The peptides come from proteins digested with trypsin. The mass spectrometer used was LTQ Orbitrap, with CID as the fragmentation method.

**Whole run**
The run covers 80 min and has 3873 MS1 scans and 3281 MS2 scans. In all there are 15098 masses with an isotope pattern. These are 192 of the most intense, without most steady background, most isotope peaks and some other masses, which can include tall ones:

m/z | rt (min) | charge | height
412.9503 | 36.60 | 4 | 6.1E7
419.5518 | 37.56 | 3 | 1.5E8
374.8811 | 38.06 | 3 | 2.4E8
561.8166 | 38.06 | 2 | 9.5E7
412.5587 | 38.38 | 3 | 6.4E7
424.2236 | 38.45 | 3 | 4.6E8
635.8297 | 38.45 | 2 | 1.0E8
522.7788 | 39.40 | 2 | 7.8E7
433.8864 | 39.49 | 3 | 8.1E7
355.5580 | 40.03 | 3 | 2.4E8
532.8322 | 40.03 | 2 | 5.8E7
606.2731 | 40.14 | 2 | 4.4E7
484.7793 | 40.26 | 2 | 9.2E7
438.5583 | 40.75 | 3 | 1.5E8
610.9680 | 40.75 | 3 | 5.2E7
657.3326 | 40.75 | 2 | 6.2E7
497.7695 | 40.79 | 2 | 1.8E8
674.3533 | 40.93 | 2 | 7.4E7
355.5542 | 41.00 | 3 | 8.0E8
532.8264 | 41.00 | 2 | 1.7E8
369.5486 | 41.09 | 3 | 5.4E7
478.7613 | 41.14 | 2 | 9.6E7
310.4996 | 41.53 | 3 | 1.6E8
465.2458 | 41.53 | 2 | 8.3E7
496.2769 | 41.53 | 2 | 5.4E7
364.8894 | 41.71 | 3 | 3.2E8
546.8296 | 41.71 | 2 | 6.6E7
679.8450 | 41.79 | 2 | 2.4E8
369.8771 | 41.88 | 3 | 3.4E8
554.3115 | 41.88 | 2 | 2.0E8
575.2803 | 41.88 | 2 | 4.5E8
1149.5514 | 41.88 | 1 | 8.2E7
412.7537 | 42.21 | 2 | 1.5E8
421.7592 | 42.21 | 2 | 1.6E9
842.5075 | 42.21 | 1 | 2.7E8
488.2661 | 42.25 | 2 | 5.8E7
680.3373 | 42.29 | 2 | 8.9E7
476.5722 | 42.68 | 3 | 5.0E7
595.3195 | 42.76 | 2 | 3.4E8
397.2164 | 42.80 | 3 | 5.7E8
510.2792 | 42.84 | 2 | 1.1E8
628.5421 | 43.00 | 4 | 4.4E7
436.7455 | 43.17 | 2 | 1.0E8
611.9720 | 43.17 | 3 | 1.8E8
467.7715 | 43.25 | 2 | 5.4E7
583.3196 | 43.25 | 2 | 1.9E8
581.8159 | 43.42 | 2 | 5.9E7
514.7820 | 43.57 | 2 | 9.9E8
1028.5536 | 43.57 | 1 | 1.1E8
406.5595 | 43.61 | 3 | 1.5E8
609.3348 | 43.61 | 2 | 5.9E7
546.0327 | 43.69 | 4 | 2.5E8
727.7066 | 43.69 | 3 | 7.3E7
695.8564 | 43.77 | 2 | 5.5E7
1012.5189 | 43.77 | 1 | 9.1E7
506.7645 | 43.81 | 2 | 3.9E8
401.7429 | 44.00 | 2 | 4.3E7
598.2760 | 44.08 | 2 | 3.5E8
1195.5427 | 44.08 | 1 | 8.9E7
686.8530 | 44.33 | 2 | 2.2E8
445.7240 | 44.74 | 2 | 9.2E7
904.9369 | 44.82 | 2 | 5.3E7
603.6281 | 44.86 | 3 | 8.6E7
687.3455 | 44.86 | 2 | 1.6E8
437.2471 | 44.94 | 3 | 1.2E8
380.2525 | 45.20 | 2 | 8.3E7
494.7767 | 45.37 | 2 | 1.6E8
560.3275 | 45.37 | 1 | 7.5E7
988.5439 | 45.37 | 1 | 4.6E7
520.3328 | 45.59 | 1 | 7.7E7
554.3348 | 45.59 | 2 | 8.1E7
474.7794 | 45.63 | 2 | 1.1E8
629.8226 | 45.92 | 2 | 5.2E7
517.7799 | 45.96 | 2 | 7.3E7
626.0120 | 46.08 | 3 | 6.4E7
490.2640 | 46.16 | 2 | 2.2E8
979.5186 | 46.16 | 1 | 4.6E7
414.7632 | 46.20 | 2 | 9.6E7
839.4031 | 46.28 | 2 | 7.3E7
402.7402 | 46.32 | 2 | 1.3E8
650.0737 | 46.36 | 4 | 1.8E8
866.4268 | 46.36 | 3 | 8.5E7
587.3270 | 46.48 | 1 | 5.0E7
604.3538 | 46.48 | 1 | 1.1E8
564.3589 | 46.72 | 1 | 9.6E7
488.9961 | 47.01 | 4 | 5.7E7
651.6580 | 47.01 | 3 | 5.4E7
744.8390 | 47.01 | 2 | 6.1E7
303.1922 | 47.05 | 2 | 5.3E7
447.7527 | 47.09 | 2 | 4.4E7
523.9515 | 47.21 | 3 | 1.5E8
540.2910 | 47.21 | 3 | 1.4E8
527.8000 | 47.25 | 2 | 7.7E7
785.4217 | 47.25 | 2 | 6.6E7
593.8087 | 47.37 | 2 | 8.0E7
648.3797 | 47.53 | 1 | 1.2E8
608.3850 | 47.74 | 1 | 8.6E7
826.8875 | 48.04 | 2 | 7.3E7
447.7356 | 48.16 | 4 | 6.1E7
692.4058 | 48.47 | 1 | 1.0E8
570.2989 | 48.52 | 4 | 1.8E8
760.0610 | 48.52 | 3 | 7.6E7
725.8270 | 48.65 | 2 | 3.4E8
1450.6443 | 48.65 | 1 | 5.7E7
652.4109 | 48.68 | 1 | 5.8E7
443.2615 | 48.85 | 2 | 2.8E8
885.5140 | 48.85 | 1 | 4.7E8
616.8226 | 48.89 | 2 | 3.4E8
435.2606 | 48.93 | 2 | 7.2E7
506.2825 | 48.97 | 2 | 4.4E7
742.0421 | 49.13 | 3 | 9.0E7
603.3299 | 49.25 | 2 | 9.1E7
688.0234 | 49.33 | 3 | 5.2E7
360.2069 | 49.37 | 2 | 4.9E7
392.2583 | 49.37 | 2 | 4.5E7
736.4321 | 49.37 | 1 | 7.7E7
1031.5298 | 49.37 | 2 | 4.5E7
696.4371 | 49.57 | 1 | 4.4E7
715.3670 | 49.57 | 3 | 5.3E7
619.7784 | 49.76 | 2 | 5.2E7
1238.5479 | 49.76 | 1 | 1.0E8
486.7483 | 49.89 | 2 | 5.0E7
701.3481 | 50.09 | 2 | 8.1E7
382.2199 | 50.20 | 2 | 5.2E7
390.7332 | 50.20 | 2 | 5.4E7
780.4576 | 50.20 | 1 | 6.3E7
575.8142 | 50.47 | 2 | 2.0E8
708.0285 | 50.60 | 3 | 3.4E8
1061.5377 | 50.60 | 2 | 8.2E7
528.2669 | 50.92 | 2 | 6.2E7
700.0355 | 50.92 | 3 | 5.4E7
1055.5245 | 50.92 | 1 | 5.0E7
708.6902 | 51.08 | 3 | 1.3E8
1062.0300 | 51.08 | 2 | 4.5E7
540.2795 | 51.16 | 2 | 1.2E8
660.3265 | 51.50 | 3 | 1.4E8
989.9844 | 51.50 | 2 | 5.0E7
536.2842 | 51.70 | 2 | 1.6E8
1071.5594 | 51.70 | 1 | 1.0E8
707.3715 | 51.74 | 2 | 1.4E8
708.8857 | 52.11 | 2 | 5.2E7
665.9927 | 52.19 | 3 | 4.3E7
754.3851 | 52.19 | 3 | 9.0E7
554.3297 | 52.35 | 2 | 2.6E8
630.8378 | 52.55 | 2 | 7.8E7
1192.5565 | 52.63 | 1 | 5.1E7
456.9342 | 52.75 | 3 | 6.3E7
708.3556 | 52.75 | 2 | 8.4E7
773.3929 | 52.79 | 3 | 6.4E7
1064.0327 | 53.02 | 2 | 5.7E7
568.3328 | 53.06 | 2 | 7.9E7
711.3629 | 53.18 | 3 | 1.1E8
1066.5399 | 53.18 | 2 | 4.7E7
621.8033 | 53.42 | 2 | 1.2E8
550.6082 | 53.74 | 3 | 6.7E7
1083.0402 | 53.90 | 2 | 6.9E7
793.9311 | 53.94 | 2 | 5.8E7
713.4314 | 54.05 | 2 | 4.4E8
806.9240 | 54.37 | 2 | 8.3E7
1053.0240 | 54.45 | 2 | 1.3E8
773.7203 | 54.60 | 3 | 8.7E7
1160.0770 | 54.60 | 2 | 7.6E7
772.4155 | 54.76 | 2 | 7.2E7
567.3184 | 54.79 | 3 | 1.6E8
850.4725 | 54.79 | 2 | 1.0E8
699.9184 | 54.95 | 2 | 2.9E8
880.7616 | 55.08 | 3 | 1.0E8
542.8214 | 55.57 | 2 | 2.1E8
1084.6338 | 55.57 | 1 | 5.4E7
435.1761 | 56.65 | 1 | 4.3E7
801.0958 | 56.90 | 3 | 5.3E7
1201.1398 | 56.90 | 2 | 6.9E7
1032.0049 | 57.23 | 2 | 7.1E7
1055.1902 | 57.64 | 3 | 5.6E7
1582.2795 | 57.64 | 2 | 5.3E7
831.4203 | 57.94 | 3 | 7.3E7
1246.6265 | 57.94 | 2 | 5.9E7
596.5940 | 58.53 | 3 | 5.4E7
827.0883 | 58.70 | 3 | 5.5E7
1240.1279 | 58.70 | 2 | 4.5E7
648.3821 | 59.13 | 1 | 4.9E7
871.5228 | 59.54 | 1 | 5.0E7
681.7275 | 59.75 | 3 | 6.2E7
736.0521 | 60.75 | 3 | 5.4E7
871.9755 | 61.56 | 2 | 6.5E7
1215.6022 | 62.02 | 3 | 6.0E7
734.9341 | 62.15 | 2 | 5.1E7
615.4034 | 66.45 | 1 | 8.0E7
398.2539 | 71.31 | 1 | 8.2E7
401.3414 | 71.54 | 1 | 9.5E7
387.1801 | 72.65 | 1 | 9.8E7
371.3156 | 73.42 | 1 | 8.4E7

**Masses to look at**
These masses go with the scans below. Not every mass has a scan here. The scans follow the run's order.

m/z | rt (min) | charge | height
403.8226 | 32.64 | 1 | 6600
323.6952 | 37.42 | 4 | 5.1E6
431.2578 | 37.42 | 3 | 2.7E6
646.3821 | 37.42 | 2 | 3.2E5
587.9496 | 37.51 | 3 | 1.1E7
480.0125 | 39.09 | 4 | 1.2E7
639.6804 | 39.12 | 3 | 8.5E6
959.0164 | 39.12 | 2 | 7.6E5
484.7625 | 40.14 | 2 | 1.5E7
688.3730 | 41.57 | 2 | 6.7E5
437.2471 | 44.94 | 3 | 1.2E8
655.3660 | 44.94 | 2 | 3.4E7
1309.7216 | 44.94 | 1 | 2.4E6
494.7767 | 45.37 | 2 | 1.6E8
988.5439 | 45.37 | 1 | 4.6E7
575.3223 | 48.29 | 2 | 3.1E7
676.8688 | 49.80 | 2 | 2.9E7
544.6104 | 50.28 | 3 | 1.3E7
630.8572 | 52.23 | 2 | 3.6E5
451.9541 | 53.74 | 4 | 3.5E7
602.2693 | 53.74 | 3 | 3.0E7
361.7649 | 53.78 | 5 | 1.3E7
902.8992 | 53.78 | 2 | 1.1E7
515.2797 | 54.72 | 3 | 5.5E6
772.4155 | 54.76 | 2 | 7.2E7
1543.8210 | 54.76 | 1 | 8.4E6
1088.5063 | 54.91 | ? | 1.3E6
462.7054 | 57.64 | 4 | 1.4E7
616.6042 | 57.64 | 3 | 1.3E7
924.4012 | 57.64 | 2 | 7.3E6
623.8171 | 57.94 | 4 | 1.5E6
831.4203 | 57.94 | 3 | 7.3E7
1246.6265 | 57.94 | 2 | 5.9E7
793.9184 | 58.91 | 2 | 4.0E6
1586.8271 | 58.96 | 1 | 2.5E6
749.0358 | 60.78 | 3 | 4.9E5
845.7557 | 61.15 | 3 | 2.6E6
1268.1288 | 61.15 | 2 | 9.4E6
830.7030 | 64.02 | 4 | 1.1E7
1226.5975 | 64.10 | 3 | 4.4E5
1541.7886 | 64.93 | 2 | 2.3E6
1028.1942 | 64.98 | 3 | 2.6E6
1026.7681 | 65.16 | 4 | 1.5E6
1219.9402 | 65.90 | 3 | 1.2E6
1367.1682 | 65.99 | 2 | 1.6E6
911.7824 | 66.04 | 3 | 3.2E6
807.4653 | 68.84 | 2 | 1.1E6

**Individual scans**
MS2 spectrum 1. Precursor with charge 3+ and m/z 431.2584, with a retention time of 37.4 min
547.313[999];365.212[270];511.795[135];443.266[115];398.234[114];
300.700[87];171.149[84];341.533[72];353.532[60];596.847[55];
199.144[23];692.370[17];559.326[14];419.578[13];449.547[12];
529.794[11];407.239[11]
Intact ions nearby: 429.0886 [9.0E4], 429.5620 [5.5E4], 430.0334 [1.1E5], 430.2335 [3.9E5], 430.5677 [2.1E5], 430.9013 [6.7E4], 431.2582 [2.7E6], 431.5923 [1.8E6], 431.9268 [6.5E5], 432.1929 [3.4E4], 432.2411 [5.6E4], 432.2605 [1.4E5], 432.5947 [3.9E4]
Best match: VVAHGVEVAVRR (0.99)
Peaks accounted for: y10^2 (547.313) | y10^3 (365.212) | y9^2 (511.795) | y8^2 (443.266) | y11^3 (398.234) | y5^2 (300.700) | a2 (171.149) | y9^3 (341.533) | y11^2 (596.847) | b2 (199.144) | b7 (692.370) | b11^2 (559.326) | b4 (407.239)

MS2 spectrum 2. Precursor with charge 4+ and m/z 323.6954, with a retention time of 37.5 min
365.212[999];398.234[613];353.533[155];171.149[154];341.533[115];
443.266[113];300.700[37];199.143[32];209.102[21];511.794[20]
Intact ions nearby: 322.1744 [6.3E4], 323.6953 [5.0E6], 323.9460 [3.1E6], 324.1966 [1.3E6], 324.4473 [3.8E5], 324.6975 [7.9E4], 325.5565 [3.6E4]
Same neutral mass as scan 1, in a different charge state and at about the same time. Shared peaks include that scan's b2, y5^2, y8^2, y9^2, y9^3, y10^3 and y11^3.
Best match: VVAHGVEVAVRR (0.90)
Peaks accounted for: y10^3 (365.212) | y11^3 (398.234) | a2 (171.149) | y9^3 (341.533) | y8^2 (443.266) | y5^2 (300.700) | b2 (199.143) | int AH (209.102) | y9^2 (511.794)

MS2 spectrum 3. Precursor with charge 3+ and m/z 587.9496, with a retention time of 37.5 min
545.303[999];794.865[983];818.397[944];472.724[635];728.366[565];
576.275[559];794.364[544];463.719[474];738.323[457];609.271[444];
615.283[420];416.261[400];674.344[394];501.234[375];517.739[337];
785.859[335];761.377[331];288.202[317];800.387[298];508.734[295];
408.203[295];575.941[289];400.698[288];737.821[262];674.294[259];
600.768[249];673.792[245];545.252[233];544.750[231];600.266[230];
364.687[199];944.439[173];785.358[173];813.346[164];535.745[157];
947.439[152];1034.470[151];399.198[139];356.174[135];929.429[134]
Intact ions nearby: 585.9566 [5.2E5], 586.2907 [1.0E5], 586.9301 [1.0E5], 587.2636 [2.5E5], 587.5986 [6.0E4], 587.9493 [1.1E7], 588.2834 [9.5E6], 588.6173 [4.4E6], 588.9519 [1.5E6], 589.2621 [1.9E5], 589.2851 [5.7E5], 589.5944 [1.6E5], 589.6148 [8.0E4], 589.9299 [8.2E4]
Best match: no peptide assigned

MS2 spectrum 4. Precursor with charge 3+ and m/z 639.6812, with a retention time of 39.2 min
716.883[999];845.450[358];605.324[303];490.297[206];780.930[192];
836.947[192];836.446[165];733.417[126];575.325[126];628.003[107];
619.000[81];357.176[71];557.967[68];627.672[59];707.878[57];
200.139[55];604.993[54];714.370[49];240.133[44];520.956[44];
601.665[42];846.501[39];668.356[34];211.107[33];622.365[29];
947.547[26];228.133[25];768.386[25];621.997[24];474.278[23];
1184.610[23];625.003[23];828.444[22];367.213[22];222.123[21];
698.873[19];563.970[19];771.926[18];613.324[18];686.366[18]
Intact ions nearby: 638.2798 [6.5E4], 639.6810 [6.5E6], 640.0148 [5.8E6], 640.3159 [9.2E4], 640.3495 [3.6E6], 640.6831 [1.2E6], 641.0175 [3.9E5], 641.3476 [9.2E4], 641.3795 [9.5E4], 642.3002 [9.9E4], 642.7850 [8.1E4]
Best match: NIEKPGETTTLKDTTIR (0.99)
Peaks accounted for: y13^2 (716.883) | y15^2 (845.450) | y5 (605.324) | y4 (490.297) | y14^2 (780.930) | y15-18^2+i (836.947) | y15-18^2 (836.446) | y6 (733.417) | y10^2 (575.325) | b3 (357.176) | y13-18^2 (707.878) | a2 (200.139) | b13^2 (714.370) | y14^3 (520.956) | y16^3 (601.665) | y7 (846.501) | y12^2 (668.356) | b2-17 (211.107) | y8 (947.547) | b2 (228.133) | b7 (768.386) | y8^2 (474.278) | b11 (1184.610) | y6^2 (367.213) | y15^3 (563.970) | y14-18^2 (771.926)

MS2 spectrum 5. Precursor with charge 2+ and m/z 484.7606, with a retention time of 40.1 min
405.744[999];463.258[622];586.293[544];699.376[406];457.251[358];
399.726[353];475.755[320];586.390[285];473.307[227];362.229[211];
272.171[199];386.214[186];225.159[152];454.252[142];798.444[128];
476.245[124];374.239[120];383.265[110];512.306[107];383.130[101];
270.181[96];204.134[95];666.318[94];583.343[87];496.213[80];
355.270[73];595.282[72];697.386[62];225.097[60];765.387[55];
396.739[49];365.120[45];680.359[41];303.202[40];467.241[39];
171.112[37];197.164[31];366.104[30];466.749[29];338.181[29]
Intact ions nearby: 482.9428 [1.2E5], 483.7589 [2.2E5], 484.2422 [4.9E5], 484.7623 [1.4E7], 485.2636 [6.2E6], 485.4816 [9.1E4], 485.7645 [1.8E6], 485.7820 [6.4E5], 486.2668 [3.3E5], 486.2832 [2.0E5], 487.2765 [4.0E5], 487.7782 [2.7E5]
Best match: [+43.0058]-DSHLVAVGK (0.50)
Peaks accounted for: y8^2 (405.744) | prec-18^2 (475.755) | y6 (586.390) | y5 (473.307) | y7^2 (362.229) | prec-17^2 (476.245) | y4 (374.239) | int LVAV (383.265) | b3 (383.130) | int VAV (270.181) | y2 (204.134) | b6 (666.318) | b4 (496.213) | b5 (595.282) | int SH (225.097) | b7 (765.387) | y8-18^2 (396.739) | b3-18 (365.120) | y3 (303.202) | int VA (171.112) | int SHL (338.181)

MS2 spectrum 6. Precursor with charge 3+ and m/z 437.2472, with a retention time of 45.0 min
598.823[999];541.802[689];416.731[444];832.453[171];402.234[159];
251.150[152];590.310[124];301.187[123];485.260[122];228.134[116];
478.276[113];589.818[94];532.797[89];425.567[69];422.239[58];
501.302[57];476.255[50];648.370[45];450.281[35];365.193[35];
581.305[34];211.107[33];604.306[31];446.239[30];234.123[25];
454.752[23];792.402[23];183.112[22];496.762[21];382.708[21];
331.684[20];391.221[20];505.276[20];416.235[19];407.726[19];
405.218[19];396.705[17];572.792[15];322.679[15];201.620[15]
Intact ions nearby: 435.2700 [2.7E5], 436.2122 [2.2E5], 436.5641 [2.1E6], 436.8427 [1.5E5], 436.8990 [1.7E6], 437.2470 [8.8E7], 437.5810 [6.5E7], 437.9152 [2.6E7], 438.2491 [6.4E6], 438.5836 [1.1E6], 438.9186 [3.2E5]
Best match: INLHPSFVTPGK (0.99)
Peaks accounted for: y11^2 (598.823) | y10^2 (541.802) | y8^2 (416.731) | y8 (832.453) | y4 (402.234) | int LH (251.150) | y11-17^2 (590.310) | y3 (301.187) | y9^2 (485.260) | b2 (228.134) | b4 (478.276) | y11-18^2 (589.818) | y10-18^2 (532.797) | y5 (501.302) | y9-18^2 (476.255) | y6 (648.370) | a4 (450.281) | int NLH (365.193) | b2-17 (211.107) | b8-17^2 (446.239) | b8^2 (454.752) | b7-17 (792.402) | b9-17^2 (496.762) | b6^2 (331.684) | b9^2 (505.276) | y8-18^2 (407.726) | b7^2 (405.218) | b7-17^2 (396.705) | b6-18^2 (322.679) | y4^2 (201.620)

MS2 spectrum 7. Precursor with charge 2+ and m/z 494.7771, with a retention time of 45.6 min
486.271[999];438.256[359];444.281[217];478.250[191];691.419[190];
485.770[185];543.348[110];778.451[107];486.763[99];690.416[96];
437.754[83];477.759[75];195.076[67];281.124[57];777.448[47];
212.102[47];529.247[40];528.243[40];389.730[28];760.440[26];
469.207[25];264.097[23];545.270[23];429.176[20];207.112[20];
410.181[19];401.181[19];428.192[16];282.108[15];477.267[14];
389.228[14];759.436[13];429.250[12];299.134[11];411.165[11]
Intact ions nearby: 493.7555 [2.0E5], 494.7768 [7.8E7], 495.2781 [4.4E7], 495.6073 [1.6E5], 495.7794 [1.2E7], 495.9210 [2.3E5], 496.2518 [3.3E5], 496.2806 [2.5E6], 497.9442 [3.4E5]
Best match: NPSFVPLSK (0.99)
Peaks accounted for: y4 (444.281) | prec-18^2 (485.770) | y5 (543.348) | y6 (690.416) | y8^2 (437.754) | b2-17 (195.076) | b3-18 (281.124) | y7 (777.448) | b2 (212.102) | b5-17 (528.243) | b5 (545.270) | b4-17 (429.176) | b4-18 (428.192) | b3-17 (282.108) | y7^2 (389.228) | y7-18 (759.436) | b3 (299.134)

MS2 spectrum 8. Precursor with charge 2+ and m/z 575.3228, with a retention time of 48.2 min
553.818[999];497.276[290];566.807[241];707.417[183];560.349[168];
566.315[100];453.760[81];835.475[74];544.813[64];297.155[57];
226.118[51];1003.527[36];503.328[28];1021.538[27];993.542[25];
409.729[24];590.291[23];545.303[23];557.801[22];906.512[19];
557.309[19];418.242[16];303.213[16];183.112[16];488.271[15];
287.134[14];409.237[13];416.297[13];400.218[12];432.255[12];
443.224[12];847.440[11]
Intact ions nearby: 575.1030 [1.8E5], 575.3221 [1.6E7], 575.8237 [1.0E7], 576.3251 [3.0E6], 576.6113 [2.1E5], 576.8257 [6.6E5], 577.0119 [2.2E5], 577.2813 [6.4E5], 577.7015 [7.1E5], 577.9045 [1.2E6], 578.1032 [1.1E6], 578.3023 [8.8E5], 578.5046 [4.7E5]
Best match: [+43.0058]-LSAQFGSLRK (0.90)
Peaks accounted for: y9^2 (497.276) | prec-17^2 (566.807) | y6 (707.417) | y5 (560.349) | prec-18^2 (566.315) | y8^2 (453.760) | y7 (835.475) | b3-18 (297.155) | b2-18 (226.118) | b9 (1003.527) | y4 (503.328) | y9 (993.542) | y7-17^2 (409.729) | b5 (590.291) | y8 (906.512) | y7^2 (418.242) | y2 (303.213) | y9-18^2 (488.271) | int SAQ (287.134) | y7-18^2 (409.237) | y3 (416.297) | b4 (443.224)

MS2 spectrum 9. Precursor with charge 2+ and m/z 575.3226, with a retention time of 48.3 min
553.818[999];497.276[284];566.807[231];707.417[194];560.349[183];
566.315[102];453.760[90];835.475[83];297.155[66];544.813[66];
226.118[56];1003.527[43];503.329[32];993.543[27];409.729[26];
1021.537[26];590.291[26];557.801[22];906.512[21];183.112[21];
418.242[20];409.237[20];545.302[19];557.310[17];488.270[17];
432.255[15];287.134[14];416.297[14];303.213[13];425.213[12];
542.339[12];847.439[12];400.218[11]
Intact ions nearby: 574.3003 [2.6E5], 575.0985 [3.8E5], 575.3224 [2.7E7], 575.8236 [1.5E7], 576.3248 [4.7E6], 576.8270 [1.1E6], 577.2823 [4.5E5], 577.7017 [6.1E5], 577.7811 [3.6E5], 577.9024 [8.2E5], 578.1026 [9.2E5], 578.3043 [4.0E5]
Same precursor as scan 8 and at about the same time. Recurring here: scan 8's y5, y6, y7, y7^2, y8, y8^2, y9 and y9^2.
Best match: [+43.0058]-LSAQFGSLRK (0.85)
Peaks accounted for: y9^2 (497.276) | prec-17^2 (566.807) | y6 (707.417) | y5 (560.349) | prec-18^2 (566.315) | y8^2 (453.760) | y7 (835.475) | b3-18 (297.155) | b2-18 (226.118) | b9 (1003.527) | y4 (503.329) | y9 (993.543) | y7-17^2 (409.729) | b5 (590.291) | y8 (906.512) | y7^2 (418.242) | y7-18^2 (409.237) | y9-18^2 (488.270) | int SAQ (287.134) | y3 (416.297) | y2 (303.213) | b4-18 (425.213) | y5-18 (542.339)

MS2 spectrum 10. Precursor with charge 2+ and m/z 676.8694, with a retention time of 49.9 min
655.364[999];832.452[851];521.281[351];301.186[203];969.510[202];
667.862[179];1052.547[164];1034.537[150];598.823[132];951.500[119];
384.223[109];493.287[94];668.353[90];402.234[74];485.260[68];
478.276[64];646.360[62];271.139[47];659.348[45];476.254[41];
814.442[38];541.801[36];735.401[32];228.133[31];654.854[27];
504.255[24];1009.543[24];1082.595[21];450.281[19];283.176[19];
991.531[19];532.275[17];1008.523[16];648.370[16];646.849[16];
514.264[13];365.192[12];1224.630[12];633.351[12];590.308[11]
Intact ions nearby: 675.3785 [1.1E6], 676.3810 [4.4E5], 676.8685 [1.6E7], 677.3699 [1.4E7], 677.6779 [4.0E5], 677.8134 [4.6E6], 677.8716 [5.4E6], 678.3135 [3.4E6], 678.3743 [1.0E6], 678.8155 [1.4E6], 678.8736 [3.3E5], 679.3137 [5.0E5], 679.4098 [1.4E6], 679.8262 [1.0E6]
Against scan 6, this peptide measures about 43.00 Da heavier. Shared peaks include that scan's y3, y4, y6, y8, y9^2, y10^2 and y11^2. Shifted by that mass, divided by the ion's charge: that scan's b2 to 271.139, b4 to 521.281, b8^2 to 476.254.
Best match: [+43.0058]-INLHPSFVTPGK (0.80)
Peaks accounted for: y8 (832.452) | b4 (521.281) | y3 (301.186) | y9 (969.510) | prec-18^2 (667.862) | b9 (1052.547) | b9-18 (1034.537) | y11^2 (598.823) | b8 (951.500) | b3 (384.223) | a4 (493.287) | prec-17^2 (668.353) | y4 (402.234) | y9^2 (485.260) | b2 (271.139) | b8^2 (476.254) | y8-18 (814.442) | y10^2 (541.801) | y7 (735.401) | int NL (228.133) | b4-17 (504.255) | y10 (1082.595) | y3-18 (283.176) | int PSFVT (532.275) | y6 (648.370) | int NLH (365.192) | y11-17^2 (590.308)

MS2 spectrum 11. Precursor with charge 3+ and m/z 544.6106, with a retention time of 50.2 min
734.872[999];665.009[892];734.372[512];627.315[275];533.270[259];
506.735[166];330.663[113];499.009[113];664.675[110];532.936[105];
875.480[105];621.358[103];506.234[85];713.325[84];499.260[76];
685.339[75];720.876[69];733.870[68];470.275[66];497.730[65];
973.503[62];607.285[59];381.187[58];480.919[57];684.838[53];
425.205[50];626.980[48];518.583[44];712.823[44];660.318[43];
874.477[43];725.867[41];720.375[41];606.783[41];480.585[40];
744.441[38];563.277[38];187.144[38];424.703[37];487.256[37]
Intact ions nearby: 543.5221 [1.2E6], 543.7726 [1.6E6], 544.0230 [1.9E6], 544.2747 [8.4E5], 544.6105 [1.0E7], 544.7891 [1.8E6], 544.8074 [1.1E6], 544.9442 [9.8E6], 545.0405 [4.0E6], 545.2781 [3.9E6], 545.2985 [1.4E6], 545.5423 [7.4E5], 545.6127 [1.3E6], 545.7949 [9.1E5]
Best match: THHNAVTSYLKDVF (0.80)
Peaks accounted for: b6^2 (330.663) | y5 (621.358) | b9^2 (506.234) | b13^2 (733.870) | b7^2 (381.187) | b6 (660.318) | b8^2 (424.703)

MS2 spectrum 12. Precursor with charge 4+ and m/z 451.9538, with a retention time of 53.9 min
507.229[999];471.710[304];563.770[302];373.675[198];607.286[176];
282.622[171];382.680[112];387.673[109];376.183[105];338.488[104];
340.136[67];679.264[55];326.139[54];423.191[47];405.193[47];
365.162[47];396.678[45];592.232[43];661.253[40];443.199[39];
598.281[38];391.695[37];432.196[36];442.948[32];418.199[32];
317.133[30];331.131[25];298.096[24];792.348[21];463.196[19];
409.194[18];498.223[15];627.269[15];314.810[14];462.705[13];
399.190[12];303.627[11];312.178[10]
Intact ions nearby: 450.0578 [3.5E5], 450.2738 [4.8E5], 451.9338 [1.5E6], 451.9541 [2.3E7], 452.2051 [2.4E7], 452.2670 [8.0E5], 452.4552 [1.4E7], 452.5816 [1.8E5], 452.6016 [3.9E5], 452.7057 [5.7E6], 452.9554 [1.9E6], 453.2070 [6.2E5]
Best match: C[+57.0215]HFFSLAC[+57.0215]WFHHR (0.99)
Peaks accounted for: y7^2 (507.229) | y6^2 (471.710) | y8^2 (563.770) | y9^2 (607.286) | b6-18^2 (387.673) | y8^3 (376.183) | y7^3 (338.488) | b5^2 (340.136) | b5 (679.264) | b7-18^2 (423.191) | y9^3 (405.193) | b6^2 (396.678) | b4 (592.232) | b5-18 (661.253) | y9-18^2 (598.281) | y5^2 (391.695) | b7^2 (432.196) | b5-18^2 (331.131) | b2 (298.096) | b6 (792.348) | y6-17^2 (463.196) | y6^3 (314.810) | y2 (312.178)

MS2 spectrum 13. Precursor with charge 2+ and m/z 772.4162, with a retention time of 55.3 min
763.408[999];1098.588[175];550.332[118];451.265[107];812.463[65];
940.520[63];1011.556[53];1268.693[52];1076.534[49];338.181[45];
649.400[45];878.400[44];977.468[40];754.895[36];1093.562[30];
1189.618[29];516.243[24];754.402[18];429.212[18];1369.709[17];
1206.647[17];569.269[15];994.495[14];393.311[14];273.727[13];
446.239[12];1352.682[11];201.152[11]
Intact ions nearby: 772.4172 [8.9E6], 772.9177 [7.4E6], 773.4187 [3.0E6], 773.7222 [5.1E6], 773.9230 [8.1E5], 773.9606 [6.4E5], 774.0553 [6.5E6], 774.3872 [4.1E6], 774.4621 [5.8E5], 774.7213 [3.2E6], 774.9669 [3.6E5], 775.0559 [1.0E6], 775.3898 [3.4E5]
Best match: QFGLSAQYVVLYR (0.99)
Peaks accounted for: prec-18^2 (763.408) | y9 (1098.588) | y4 (550.332) | y3 (451.265) | y6 (812.463) | y7 (940.520) | y8 (1011.556) | y11 (1268.693) | b10-17 (1076.534) | y2 (338.181) | y5 (649.400) | b8-17 (878.400) | b9-17 (977.468) | b10 (1093.562) | b11-17 (1189.618) | b5-17 (516.243) | b4-17 (429.212) | b12 (1369.709) | b11 (1206.647) | b9 (994.495) | b4 (446.239) | b12-17 (1352.682)

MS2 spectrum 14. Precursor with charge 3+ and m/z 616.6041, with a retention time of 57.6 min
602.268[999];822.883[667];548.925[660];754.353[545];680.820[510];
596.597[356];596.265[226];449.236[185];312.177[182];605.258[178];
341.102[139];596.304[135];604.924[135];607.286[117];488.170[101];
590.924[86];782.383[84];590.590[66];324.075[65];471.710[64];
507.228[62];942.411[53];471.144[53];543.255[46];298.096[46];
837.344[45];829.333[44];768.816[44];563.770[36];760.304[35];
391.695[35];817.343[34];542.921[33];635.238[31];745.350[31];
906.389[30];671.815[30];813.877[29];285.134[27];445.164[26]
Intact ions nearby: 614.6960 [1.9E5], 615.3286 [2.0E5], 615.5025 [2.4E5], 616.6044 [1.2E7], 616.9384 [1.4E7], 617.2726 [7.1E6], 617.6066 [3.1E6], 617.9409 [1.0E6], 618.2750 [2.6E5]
Compared with scan 12, the neutral mass is about 43.00 Da heavier. Recurring here: scan 12's y2, y5^2, y6^2, y7^2, y8^2 and y9^2. Moved by the same mass: scan 12's b2 to 341.102, b4 to 635.238.
Best match: [+43.0058]-C[+57.0215]HFFSLAC[+57.0215]WFHHR (0.85)
Peaks accounted for: y12^2 (822.883) | y12^3 (548.925) | y11^2 (754.353) | y10^2 (680.820) | y3 (449.236) | y2 (312.177) | b2 (341.102) | y4 (596.304) | y9^2 (607.286) | b3 (488.170) | y5 (782.383) | y6^2 (471.710) | y7^2 (507.228) | y6 (942.411) | b12^2 (837.344) | b11^2 (768.816) | y8^2 (563.770) | y5^2 (391.695) | b6-18 (817.343) | b4 (635.238) | y11-18^2 (745.350) | b7 (906.389) | y10-18^2 (671.815) | y12-18^2 (813.877) | int HF (285.134)

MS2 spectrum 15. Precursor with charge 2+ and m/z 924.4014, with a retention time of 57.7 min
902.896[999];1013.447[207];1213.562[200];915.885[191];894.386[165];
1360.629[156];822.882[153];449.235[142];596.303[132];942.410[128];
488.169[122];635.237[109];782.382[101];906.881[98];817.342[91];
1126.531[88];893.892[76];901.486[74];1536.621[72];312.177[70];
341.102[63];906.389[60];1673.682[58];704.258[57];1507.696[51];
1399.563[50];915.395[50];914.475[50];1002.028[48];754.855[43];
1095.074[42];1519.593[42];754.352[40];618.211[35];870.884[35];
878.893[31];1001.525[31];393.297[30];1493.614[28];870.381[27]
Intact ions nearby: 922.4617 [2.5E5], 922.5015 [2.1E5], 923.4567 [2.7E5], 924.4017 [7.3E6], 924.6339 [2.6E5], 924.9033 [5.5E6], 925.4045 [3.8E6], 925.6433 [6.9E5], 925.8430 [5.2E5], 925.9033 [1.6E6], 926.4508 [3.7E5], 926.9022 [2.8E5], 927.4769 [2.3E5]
The same neutral mass as scan 14, in a different charge state and at about the same time. Shared peaks include scan 14's b7, y2, y3, y4, y5, y6, y11^2 and y12^2.
Best match: [+43.0058]-C[+57.0215]HFFSLAC[+57.0215]WFHHR (0.90)
Peaks accounted for: y7 (1013.447) | y9 (1213.562) | prec-17^2 (915.885) | y10 (1360.629) | y12^2 (822.882) | y3 (449.235) | y4 (596.303) | y6 (942.410) | b3 (488.169) | b4 (635.237) | y5 (782.382) | b6-18 (817.342) | y8 (1126.531) | b11 (1536.621) | y2 (312.177) | b2 (341.102) | b7 (906.389) | b12 (1673.682) | b5-18 (704.258) | y11 (1507.696) | b10 (1399.563) | prec-18^2 (915.395) | y11^2+i (754.855) | y11^2 (754.352)

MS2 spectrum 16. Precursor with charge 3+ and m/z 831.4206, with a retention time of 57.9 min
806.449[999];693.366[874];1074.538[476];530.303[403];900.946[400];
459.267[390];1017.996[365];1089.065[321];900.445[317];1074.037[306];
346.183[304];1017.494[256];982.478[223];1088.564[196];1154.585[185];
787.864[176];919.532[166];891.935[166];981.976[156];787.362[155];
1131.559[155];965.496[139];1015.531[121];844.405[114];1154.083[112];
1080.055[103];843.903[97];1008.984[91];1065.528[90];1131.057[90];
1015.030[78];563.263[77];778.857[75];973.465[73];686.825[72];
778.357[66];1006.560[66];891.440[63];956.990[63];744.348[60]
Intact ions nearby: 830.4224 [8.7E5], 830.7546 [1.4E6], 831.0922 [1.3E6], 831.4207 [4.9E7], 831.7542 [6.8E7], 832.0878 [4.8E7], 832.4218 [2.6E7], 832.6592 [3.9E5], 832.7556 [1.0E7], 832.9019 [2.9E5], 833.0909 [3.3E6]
Best match: NAMFVPHYNLNANSIIYALNGR (0.99)
Peaks accounted for: y7 (806.449) | y6 (693.366) | b19^2+i (1074.538) | y5 (530.303) | b16^2+i (900.946) | y4 (459.267) | b18^2+i (1017.996) | y19^2+i (1089.065) | b16^2 (900.445) | b19^2 (1074.037) | y3 (346.183) | b18^2 (1017.494) | b17^2+i (982.478) | y19^2 (1088.564) | y20^2+i (1154.585) | b14^2+i (787.864) | y8 (919.532) | b16-17^2 (891.935) | b17^2 (981.976) | b14^2 (787.362) | b20^2+i (1131.559) | y17^2 (965.496) | y18^2+i (1015.531) | b15^2+i (844.405) | y20^2 (1154.083) | y19-17^2 (1080.055) | b15^2 (843.903) | b18-17^2 (1008.984) | b19-17^2 (1065.528) | b20^2 (1131.057) | y18^2 (1015.030) | b5 (563.263) | b14-18^2+i (778.857) | b17-17^2 (973.465) | b12^2 (686.825) | b14-18^2 (778.357) | y9 (1006.560) | b16-18^2 (891.440) | y17-17^2 (956.990)

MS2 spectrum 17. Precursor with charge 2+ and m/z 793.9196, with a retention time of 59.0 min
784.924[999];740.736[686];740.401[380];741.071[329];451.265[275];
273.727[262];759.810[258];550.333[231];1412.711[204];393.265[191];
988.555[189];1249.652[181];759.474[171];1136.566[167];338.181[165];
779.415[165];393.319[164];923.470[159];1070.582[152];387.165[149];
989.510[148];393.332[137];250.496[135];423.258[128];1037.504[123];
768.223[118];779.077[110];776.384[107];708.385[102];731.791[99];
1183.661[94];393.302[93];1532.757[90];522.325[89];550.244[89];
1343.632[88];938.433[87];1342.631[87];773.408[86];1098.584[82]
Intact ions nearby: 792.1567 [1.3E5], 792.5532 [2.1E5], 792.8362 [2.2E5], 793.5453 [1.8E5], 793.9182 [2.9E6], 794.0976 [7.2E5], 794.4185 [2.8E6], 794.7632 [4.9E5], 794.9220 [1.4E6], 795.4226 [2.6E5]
Relative to scan 13, the neutral mass is about 43.01 Da heavier. Shared peaks include scan 13's y2, y3, y4 and y9. Shifted by that mass: scan 13's b9 to 1037.504, b10 to 1136.566, b11 to 1249.652, b12 to 1412.711.
Best match: [+43.0058]-QFGLSAQYVVLYR (0.90)
Peaks accounted for: y3 (451.265) | y4 (550.333) | b12 (1412.711) | b11 (1249.652) | b10 (1136.566) | y2 (338.181) | b9 (1037.504) | y12^2 (708.385) | b8 (938.433) | y9 (1098.584)

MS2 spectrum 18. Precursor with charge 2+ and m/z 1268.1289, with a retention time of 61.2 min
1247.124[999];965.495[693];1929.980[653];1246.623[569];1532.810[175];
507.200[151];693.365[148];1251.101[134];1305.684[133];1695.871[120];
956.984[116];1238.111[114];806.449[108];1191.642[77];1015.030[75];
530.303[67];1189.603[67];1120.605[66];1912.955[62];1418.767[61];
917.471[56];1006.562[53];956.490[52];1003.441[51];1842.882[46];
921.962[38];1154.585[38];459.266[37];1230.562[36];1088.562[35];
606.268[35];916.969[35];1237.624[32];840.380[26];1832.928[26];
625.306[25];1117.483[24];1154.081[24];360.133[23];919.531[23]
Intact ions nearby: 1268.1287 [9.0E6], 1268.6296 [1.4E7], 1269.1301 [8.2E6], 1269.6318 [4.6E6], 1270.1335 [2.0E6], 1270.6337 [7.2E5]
Against scan 16, the neutral mass is about 43.00 Da heavier. The peaks in common include scan 16's y6, y7, y8, y9, y17^2, y18^2, y19^2 and y20^2. Moved by the same mass: scan 16's b5 to 606.268.
Best match: [+43.0058]-NAMFVPHYNLNANSIIYALNGR (0.85)
Peaks accounted for: y17^2 (965.495) | y17 (1929.980) | y14 (1532.810) | b4 (507.200) | y6 (693.365) | y12 (1305.684) | y15 (1695.871) | y17-17^2 (956.984) | y7 (806.449) | y11 (1191.642) | y18^2 (1015.030) | y5 (530.303) | y21^2 (1189.603) | y10 (1120.605) | y17-17 (1912.955) | y13 (1418.767) | y16^2+i (917.471) | y9 (1006.562) | y17-18^2 (956.490) | b8 (1003.441) | b16 (1842.882) | y20^2+i (1154.585) | y4 (459.266) | b10 (1230.562) | y19^2 (1088.562) | b5 (606.268) | y16^2 (916.969) | b7 (840.380) | y16 (1832.928) | int PHYNL (625.306) | b9 (1117.483) | y20^2 (1154.081) | b3 (360.133) | y8 (919.531)

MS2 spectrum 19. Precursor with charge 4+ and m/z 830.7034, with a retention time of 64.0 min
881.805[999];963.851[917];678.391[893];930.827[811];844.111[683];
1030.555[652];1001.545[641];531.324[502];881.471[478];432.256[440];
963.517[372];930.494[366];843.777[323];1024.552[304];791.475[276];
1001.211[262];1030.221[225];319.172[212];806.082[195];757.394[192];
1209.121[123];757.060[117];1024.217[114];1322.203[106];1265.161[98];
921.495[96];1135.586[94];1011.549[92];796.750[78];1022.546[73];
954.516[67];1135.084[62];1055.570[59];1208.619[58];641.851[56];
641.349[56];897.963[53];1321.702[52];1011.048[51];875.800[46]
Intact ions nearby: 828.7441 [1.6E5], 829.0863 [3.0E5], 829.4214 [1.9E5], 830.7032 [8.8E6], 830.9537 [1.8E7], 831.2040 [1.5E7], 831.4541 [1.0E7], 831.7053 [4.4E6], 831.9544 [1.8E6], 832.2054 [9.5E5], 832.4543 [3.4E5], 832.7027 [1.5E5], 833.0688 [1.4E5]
Best match: no reliable match

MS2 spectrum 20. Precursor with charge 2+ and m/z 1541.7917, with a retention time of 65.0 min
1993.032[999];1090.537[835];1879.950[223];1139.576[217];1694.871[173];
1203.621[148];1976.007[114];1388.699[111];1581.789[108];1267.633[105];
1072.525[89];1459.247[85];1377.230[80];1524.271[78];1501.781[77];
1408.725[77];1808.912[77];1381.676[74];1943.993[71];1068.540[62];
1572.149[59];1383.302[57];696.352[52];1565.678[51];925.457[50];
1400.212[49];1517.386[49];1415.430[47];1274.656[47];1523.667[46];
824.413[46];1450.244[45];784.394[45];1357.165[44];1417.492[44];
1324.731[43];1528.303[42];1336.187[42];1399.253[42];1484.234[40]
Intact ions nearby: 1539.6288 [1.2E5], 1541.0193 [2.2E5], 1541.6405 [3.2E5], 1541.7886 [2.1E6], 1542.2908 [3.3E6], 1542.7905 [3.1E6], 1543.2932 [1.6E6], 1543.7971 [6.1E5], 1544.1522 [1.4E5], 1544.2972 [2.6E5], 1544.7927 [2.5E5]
Best match: TNDRPSIGNLAGANSLLNALPEEVIQQTF (0.90)
Peaks accounted for: b20 (1993.032) | y9 (1090.537) | b19 (1879.950) | b11 (1139.576) | b17 (1694.871) | y10 (1203.621) | b20-17 (1976.007) | y12 (1388.699) | b16 (1581.789) | b13 (1267.633) | y9-18 (1072.525) | b28^2 (1459.247) | y13 (1501.781) | b27^2 (1408.725) | b18 (1808.912) | b14 (1381.676) | y18 (1943.993) | b10 (1068.540) | int PEEVIQ (696.352) | b27-17^2 (1400.212) | y11 (1274.656) | b28-18^2 (1450.244) | b7 (784.394) | b26-17^2 (1336.187)

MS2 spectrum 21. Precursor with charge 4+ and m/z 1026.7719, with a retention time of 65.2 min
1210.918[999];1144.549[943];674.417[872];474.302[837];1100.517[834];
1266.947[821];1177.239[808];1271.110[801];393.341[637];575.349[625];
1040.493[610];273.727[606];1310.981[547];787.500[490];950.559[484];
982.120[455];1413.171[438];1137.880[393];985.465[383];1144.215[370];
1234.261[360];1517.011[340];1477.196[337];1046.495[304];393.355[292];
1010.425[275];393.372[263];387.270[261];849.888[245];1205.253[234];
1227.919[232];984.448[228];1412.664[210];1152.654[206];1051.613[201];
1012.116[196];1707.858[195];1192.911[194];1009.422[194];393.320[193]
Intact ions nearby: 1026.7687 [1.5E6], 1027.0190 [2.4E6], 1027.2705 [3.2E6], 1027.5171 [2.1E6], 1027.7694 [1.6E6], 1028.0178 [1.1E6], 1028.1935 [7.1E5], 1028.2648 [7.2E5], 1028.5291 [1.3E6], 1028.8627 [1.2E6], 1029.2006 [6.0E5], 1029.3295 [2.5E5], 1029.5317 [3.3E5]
Best match: [+43.0058]-WLHGNEELSPESYLVFEPLKEPGEGATTYLVTSVLR (0.30)
Peaks accounted for: b32^3 (1210.918) | b30^3+i (1144.549) | y6 (674.417) | y4 (474.302) | b31^3 (1177.239) | b21^2 (1271.110) | y5 (575.349) | y7 (787.500) | y8 (950.559) | b24^2+i (1413.171) | b30^3 (1144.215) | y3 (387.270) | b14^2 (849.888) | b24^2 (1412.664) | y10 (1152.654) | y9 (1051.613)

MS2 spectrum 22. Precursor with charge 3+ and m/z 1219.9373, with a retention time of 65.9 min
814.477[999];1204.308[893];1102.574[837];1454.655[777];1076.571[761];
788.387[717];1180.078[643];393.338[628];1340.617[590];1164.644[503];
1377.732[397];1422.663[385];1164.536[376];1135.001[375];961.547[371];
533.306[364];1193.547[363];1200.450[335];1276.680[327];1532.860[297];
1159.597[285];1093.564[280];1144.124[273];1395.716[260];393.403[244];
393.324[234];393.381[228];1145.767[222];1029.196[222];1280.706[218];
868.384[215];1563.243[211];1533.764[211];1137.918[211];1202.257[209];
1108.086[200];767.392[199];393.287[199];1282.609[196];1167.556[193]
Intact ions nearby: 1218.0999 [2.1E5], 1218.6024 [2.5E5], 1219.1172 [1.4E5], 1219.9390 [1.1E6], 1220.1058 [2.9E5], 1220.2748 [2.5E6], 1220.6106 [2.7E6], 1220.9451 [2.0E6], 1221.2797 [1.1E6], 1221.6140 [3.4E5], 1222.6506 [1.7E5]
Best match: none found

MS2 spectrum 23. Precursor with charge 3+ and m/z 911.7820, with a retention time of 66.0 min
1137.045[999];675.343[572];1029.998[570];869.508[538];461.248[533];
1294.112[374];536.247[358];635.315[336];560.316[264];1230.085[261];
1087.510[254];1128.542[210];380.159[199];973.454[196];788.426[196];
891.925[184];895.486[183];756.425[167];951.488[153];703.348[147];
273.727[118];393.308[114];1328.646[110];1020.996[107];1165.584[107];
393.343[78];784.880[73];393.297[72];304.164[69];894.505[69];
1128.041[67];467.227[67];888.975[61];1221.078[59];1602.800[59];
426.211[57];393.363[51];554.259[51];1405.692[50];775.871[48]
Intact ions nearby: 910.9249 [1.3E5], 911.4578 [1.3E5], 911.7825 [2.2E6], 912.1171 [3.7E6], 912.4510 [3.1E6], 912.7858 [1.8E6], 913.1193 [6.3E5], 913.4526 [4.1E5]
Best match: HAAPTEAVSEIDALYDVYLDVWQK (0.90)
Peaks accounted for: b21^2 (1137.045) | y5 (675.343) | b19^2 (1029.998) | y3 (461.248) | b23^2 (1294.112) | y4 (560.316) | b22^2 (1230.085) | b20^2 (1087.510) | y19^2 (1128.542) | b18^2 (973.454) | y6 (788.426) | b17^2 (891.925) | y7 (951.488) | b14^2 (703.348) | y10 (1328.646) | b19-18^2 (1020.996) | y9 (1165.584) | b15^2 (784.880) | b21-18^2 (1128.041) | b22-18^2 (1221.078) | b14 (1405.692) | b15-18^2 (775.871)

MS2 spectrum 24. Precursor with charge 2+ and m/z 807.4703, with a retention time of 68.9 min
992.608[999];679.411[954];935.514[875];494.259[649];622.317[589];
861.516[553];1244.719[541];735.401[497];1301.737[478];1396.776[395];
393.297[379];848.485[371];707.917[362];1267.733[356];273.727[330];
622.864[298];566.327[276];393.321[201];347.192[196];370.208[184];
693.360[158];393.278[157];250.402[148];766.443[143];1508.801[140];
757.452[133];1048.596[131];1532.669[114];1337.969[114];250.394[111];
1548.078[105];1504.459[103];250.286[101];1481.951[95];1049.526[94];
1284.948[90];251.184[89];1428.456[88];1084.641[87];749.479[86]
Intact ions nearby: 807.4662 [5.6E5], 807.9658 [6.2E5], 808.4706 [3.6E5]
Best match: [+43.0058]-GVLGPVISLLQFEAK (0.80)
Peaks accounted for: b10 (992.608) | b7 (679.411) | y8 (935.514) | y4 (494.259) | y5 (622.317) | b9-18 (861.516) | y11 (1244.719) | y6 (735.401) | y12 (1301.737) | b13 (1396.776) | y7 (848.485) | y13^2 (707.917) | b12 (1267.733) | y11^2 (622.864) | b6 (566.327) | y3 (347.192) | b4 (370.208) | b8 (766.443) | y14^2 (757.452) | y9 (1048.596)

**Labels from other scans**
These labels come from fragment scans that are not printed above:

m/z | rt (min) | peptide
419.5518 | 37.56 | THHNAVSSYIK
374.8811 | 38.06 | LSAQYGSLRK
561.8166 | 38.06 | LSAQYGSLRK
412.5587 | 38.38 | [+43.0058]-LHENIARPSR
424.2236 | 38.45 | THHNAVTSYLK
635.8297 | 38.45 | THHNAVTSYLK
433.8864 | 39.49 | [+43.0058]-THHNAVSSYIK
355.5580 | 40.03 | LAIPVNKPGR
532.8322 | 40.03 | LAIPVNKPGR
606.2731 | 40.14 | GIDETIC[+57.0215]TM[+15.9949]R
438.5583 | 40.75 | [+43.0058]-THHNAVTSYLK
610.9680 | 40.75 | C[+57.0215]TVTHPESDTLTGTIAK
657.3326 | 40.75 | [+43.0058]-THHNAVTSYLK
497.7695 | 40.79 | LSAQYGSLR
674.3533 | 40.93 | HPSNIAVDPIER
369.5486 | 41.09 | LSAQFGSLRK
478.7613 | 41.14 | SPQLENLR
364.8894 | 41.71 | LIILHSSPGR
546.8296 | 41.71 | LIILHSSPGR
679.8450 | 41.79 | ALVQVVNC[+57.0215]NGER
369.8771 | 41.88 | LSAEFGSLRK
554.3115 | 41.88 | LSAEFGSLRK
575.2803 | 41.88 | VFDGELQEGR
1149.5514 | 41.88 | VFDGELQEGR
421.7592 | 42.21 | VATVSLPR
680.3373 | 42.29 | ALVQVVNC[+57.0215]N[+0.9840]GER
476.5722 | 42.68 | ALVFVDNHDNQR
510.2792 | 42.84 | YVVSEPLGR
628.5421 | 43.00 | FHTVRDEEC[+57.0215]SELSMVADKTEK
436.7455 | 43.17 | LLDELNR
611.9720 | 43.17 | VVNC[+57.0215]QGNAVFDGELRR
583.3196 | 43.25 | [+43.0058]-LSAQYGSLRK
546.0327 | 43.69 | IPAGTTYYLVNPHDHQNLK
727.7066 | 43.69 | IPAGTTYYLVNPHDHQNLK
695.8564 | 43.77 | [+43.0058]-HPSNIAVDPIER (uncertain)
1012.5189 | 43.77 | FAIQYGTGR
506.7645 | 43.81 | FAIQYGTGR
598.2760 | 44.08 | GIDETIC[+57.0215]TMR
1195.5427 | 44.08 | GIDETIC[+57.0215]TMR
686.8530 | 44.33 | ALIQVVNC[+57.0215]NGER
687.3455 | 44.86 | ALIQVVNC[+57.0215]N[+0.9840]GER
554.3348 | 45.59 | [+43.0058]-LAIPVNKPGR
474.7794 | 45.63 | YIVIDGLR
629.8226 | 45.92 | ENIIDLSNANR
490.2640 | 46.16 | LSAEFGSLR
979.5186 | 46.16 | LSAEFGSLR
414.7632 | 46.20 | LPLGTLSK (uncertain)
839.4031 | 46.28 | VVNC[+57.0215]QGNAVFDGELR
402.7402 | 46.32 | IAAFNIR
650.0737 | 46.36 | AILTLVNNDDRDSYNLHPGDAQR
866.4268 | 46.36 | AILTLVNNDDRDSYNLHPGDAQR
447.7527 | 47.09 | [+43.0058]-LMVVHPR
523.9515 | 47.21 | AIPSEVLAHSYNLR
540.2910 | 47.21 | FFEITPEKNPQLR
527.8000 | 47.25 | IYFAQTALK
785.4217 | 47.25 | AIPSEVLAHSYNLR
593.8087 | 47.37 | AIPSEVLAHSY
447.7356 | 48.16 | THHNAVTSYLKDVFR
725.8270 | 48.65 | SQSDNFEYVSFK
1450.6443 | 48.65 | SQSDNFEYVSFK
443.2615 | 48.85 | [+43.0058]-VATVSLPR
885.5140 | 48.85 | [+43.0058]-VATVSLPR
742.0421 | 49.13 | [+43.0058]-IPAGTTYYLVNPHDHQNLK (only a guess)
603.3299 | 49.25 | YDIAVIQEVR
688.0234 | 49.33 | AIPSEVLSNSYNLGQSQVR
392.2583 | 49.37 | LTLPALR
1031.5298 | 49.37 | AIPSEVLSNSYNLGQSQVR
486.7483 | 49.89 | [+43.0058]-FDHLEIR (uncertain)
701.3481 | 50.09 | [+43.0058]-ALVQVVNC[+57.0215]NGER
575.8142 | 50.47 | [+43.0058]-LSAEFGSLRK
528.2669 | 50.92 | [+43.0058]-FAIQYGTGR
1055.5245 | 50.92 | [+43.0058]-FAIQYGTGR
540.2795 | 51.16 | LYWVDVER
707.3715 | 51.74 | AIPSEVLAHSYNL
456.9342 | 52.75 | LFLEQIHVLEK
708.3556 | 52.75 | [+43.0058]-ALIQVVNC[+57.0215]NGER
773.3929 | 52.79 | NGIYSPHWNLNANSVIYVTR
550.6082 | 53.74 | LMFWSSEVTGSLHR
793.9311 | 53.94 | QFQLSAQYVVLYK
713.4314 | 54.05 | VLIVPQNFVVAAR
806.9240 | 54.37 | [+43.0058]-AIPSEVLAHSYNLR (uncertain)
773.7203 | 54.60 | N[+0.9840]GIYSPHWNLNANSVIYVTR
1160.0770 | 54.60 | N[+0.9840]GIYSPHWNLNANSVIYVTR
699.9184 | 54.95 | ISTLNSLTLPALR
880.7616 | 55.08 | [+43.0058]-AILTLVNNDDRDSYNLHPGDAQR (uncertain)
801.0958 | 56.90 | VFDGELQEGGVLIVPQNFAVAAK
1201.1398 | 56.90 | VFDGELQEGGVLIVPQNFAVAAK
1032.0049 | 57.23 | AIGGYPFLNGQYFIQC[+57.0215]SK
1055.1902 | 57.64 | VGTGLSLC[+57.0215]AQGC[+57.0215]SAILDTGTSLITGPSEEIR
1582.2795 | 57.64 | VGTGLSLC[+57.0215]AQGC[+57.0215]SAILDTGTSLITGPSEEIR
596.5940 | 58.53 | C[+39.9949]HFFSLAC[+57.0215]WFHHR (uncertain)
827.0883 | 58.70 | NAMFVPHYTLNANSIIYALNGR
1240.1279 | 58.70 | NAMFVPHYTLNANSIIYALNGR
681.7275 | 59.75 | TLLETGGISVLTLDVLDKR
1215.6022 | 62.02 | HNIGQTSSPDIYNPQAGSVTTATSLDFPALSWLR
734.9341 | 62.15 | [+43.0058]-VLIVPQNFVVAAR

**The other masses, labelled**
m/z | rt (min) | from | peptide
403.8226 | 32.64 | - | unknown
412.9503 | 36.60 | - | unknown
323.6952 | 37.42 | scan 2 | VVAHGVEVAVRR
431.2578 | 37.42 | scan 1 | VVAHGVEVAVRR
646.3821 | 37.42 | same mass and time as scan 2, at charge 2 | VVAHGVEVAVRR
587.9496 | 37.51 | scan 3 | unknown
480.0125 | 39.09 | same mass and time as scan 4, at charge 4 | NIEKPGETTTLKDTTIR
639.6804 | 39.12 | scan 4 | NIEKPGETTTLKDTTIR
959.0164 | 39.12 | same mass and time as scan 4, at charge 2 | NIEKPGETTTLKDTTIR
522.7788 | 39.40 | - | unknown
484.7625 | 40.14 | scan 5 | [+43.0058]-DSHLVAVGK (uncertain)
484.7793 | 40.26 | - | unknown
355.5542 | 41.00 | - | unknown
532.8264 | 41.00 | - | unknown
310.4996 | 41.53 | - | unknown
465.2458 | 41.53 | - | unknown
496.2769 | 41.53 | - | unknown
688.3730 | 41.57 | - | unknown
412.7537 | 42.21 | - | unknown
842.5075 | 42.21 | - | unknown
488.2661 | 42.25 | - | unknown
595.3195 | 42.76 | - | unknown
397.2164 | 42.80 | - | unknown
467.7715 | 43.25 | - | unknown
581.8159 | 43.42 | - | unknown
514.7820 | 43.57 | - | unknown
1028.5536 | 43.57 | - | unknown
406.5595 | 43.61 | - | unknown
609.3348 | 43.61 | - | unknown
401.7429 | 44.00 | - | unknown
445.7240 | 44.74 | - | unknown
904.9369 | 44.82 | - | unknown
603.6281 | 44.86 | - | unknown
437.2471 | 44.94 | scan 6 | INLHPSFVTPGK
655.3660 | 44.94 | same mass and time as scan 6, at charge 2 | INLHPSFVTPGK
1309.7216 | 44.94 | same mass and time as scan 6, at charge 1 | INLHPSFVTPGK
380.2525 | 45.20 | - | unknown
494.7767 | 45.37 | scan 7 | NPSFVPLSK
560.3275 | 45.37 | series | probably an ethoxylated polymer, in a series 44.026 Da apart in neutral mass
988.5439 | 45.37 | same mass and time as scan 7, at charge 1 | NPSFVPLSK
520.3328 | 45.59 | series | probably an ethoxylated polymer, in a series 44.026 Da apart in neutral mass
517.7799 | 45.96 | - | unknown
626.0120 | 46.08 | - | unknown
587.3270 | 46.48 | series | probably an ethoxylated polymer, in a series 44.026 Da apart in neutral mass
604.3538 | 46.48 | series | probably an ethoxylated polymer, in a series 44.026 Da apart in neutral mass
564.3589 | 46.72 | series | probably an ethoxylated polymer, in a series 44.026 Da apart in neutral mass
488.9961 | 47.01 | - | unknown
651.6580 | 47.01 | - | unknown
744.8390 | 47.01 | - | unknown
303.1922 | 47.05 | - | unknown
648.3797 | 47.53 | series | probably an ethoxylated polymer, in a series 44.026 Da apart in neutral mass
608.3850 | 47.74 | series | probably an ethoxylated polymer, in a series 44.026 Da apart in neutral mass
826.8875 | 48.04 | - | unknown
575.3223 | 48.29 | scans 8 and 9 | [+43.0058]-LSAQFGSLRK
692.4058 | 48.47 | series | probably an ethoxylated polymer, in a series 44.026 Da apart in neutral mass
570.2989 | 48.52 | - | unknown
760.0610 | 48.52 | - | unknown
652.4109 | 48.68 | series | probably an ethoxylated polymer, in a series 44.026 Da apart in neutral mass
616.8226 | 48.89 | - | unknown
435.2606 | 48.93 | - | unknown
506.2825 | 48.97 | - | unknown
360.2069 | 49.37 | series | probably an ethoxylated polymer, in a series 44.026 Da apart in neutral mass
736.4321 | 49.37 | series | probably an ethoxylated polymer, in a series 44.026 Da apart in neutral mass
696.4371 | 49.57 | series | probably an ethoxylated polymer, in a series 44.026 Da apart in neutral mass
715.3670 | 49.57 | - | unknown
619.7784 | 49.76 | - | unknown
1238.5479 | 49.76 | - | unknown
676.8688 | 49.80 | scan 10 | [+43.0058]-INLHPSFVTPGK (uncertain)
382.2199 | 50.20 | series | probably an ethoxylated polymer, in a series 44.026 Da apart in neutral mass
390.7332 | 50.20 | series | probably an ethoxylated polymer, in a series 44.026 Da apart in neutral mass
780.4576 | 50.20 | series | probably an ethoxylated polymer, in a series 44.026 Da apart in neutral mass
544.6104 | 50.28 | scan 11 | THHNAVTSYLKDVF (uncertain)
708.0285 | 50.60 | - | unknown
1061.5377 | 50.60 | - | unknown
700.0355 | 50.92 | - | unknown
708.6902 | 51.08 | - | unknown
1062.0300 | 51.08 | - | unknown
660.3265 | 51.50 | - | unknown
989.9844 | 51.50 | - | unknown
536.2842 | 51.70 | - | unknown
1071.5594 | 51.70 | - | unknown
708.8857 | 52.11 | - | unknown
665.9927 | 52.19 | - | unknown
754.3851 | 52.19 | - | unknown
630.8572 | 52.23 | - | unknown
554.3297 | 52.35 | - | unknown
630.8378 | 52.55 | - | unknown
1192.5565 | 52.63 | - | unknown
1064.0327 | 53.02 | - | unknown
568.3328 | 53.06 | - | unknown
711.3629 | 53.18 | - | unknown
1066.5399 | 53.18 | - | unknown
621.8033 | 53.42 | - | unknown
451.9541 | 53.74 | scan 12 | C[+57.0215]HFFSLAC[+57.0215]WFHHR
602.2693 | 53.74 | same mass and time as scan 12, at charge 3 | C[+57.0215]HFFSLAC[+57.0215]WFHHR
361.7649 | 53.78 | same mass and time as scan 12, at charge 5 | C[+57.0215]HFFSLAC[+57.0215]WFHHR
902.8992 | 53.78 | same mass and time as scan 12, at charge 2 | C[+57.0215]HFFSLAC[+57.0215]WFHHR
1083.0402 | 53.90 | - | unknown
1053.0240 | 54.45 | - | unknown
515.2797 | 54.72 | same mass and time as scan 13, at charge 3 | QFGLSAQYVVLYR
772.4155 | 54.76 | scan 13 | QFGLSAQYVVLYR
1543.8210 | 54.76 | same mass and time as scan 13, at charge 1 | QFGLSAQYVVLYR
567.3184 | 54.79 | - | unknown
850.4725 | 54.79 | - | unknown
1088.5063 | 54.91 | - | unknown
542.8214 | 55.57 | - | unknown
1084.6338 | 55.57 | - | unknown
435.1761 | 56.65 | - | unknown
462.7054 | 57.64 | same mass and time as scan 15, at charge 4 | [+43.0058]-C[+57.0215]HFFSLAC[+57.0215]WFHHR
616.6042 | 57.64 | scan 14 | [+43.0058]-C[+57.0215]HFFSLAC[+57.0215]WFHHR
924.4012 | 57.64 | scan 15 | [+43.0058]-C[+57.0215]HFFSLAC[+57.0215]WFHHR
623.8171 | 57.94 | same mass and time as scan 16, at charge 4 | NAMFVPHYNLNANSIIYALNGR
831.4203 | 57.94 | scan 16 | NAMFVPHYNLNANSIIYALNGR
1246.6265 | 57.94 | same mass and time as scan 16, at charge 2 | NAMFVPHYNLNANSIIYALNGR
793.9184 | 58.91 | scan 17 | [+43.0058]-QFGLSAQYVVLYR
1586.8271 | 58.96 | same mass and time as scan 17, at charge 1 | [+43.0058]-QFGLSAQYVVLYR
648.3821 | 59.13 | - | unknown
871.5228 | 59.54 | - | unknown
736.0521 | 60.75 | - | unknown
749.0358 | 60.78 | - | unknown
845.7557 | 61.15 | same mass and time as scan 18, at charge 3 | [+43.0058]-NAMFVPHYNLNANSIIYALNGR
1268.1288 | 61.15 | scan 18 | [+43.0058]-NAMFVPHYNLNANSIIYALNGR
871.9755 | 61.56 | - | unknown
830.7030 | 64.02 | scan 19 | unknown
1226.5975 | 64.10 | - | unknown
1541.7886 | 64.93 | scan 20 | TNDRPSIGNLAGANSLLNALPEEVIQQTF
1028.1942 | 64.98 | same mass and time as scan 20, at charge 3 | TNDRPSIGNLAGANSLLNALPEEVIQQTF
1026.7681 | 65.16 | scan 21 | [+43.0058]-WLHGNEELSPESYLVFEPLKEPGEGATTYLVTSVLR (only a guess)
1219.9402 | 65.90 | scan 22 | unknown
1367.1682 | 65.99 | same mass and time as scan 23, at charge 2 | HAAPTEAVSEIDALYDVYLDVWQK
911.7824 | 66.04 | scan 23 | HAAPTEAVSEIDALYDVYLDVWQK
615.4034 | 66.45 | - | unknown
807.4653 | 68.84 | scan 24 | [+43.0058]-GVLGPVISLLQFEAK (uncertain)
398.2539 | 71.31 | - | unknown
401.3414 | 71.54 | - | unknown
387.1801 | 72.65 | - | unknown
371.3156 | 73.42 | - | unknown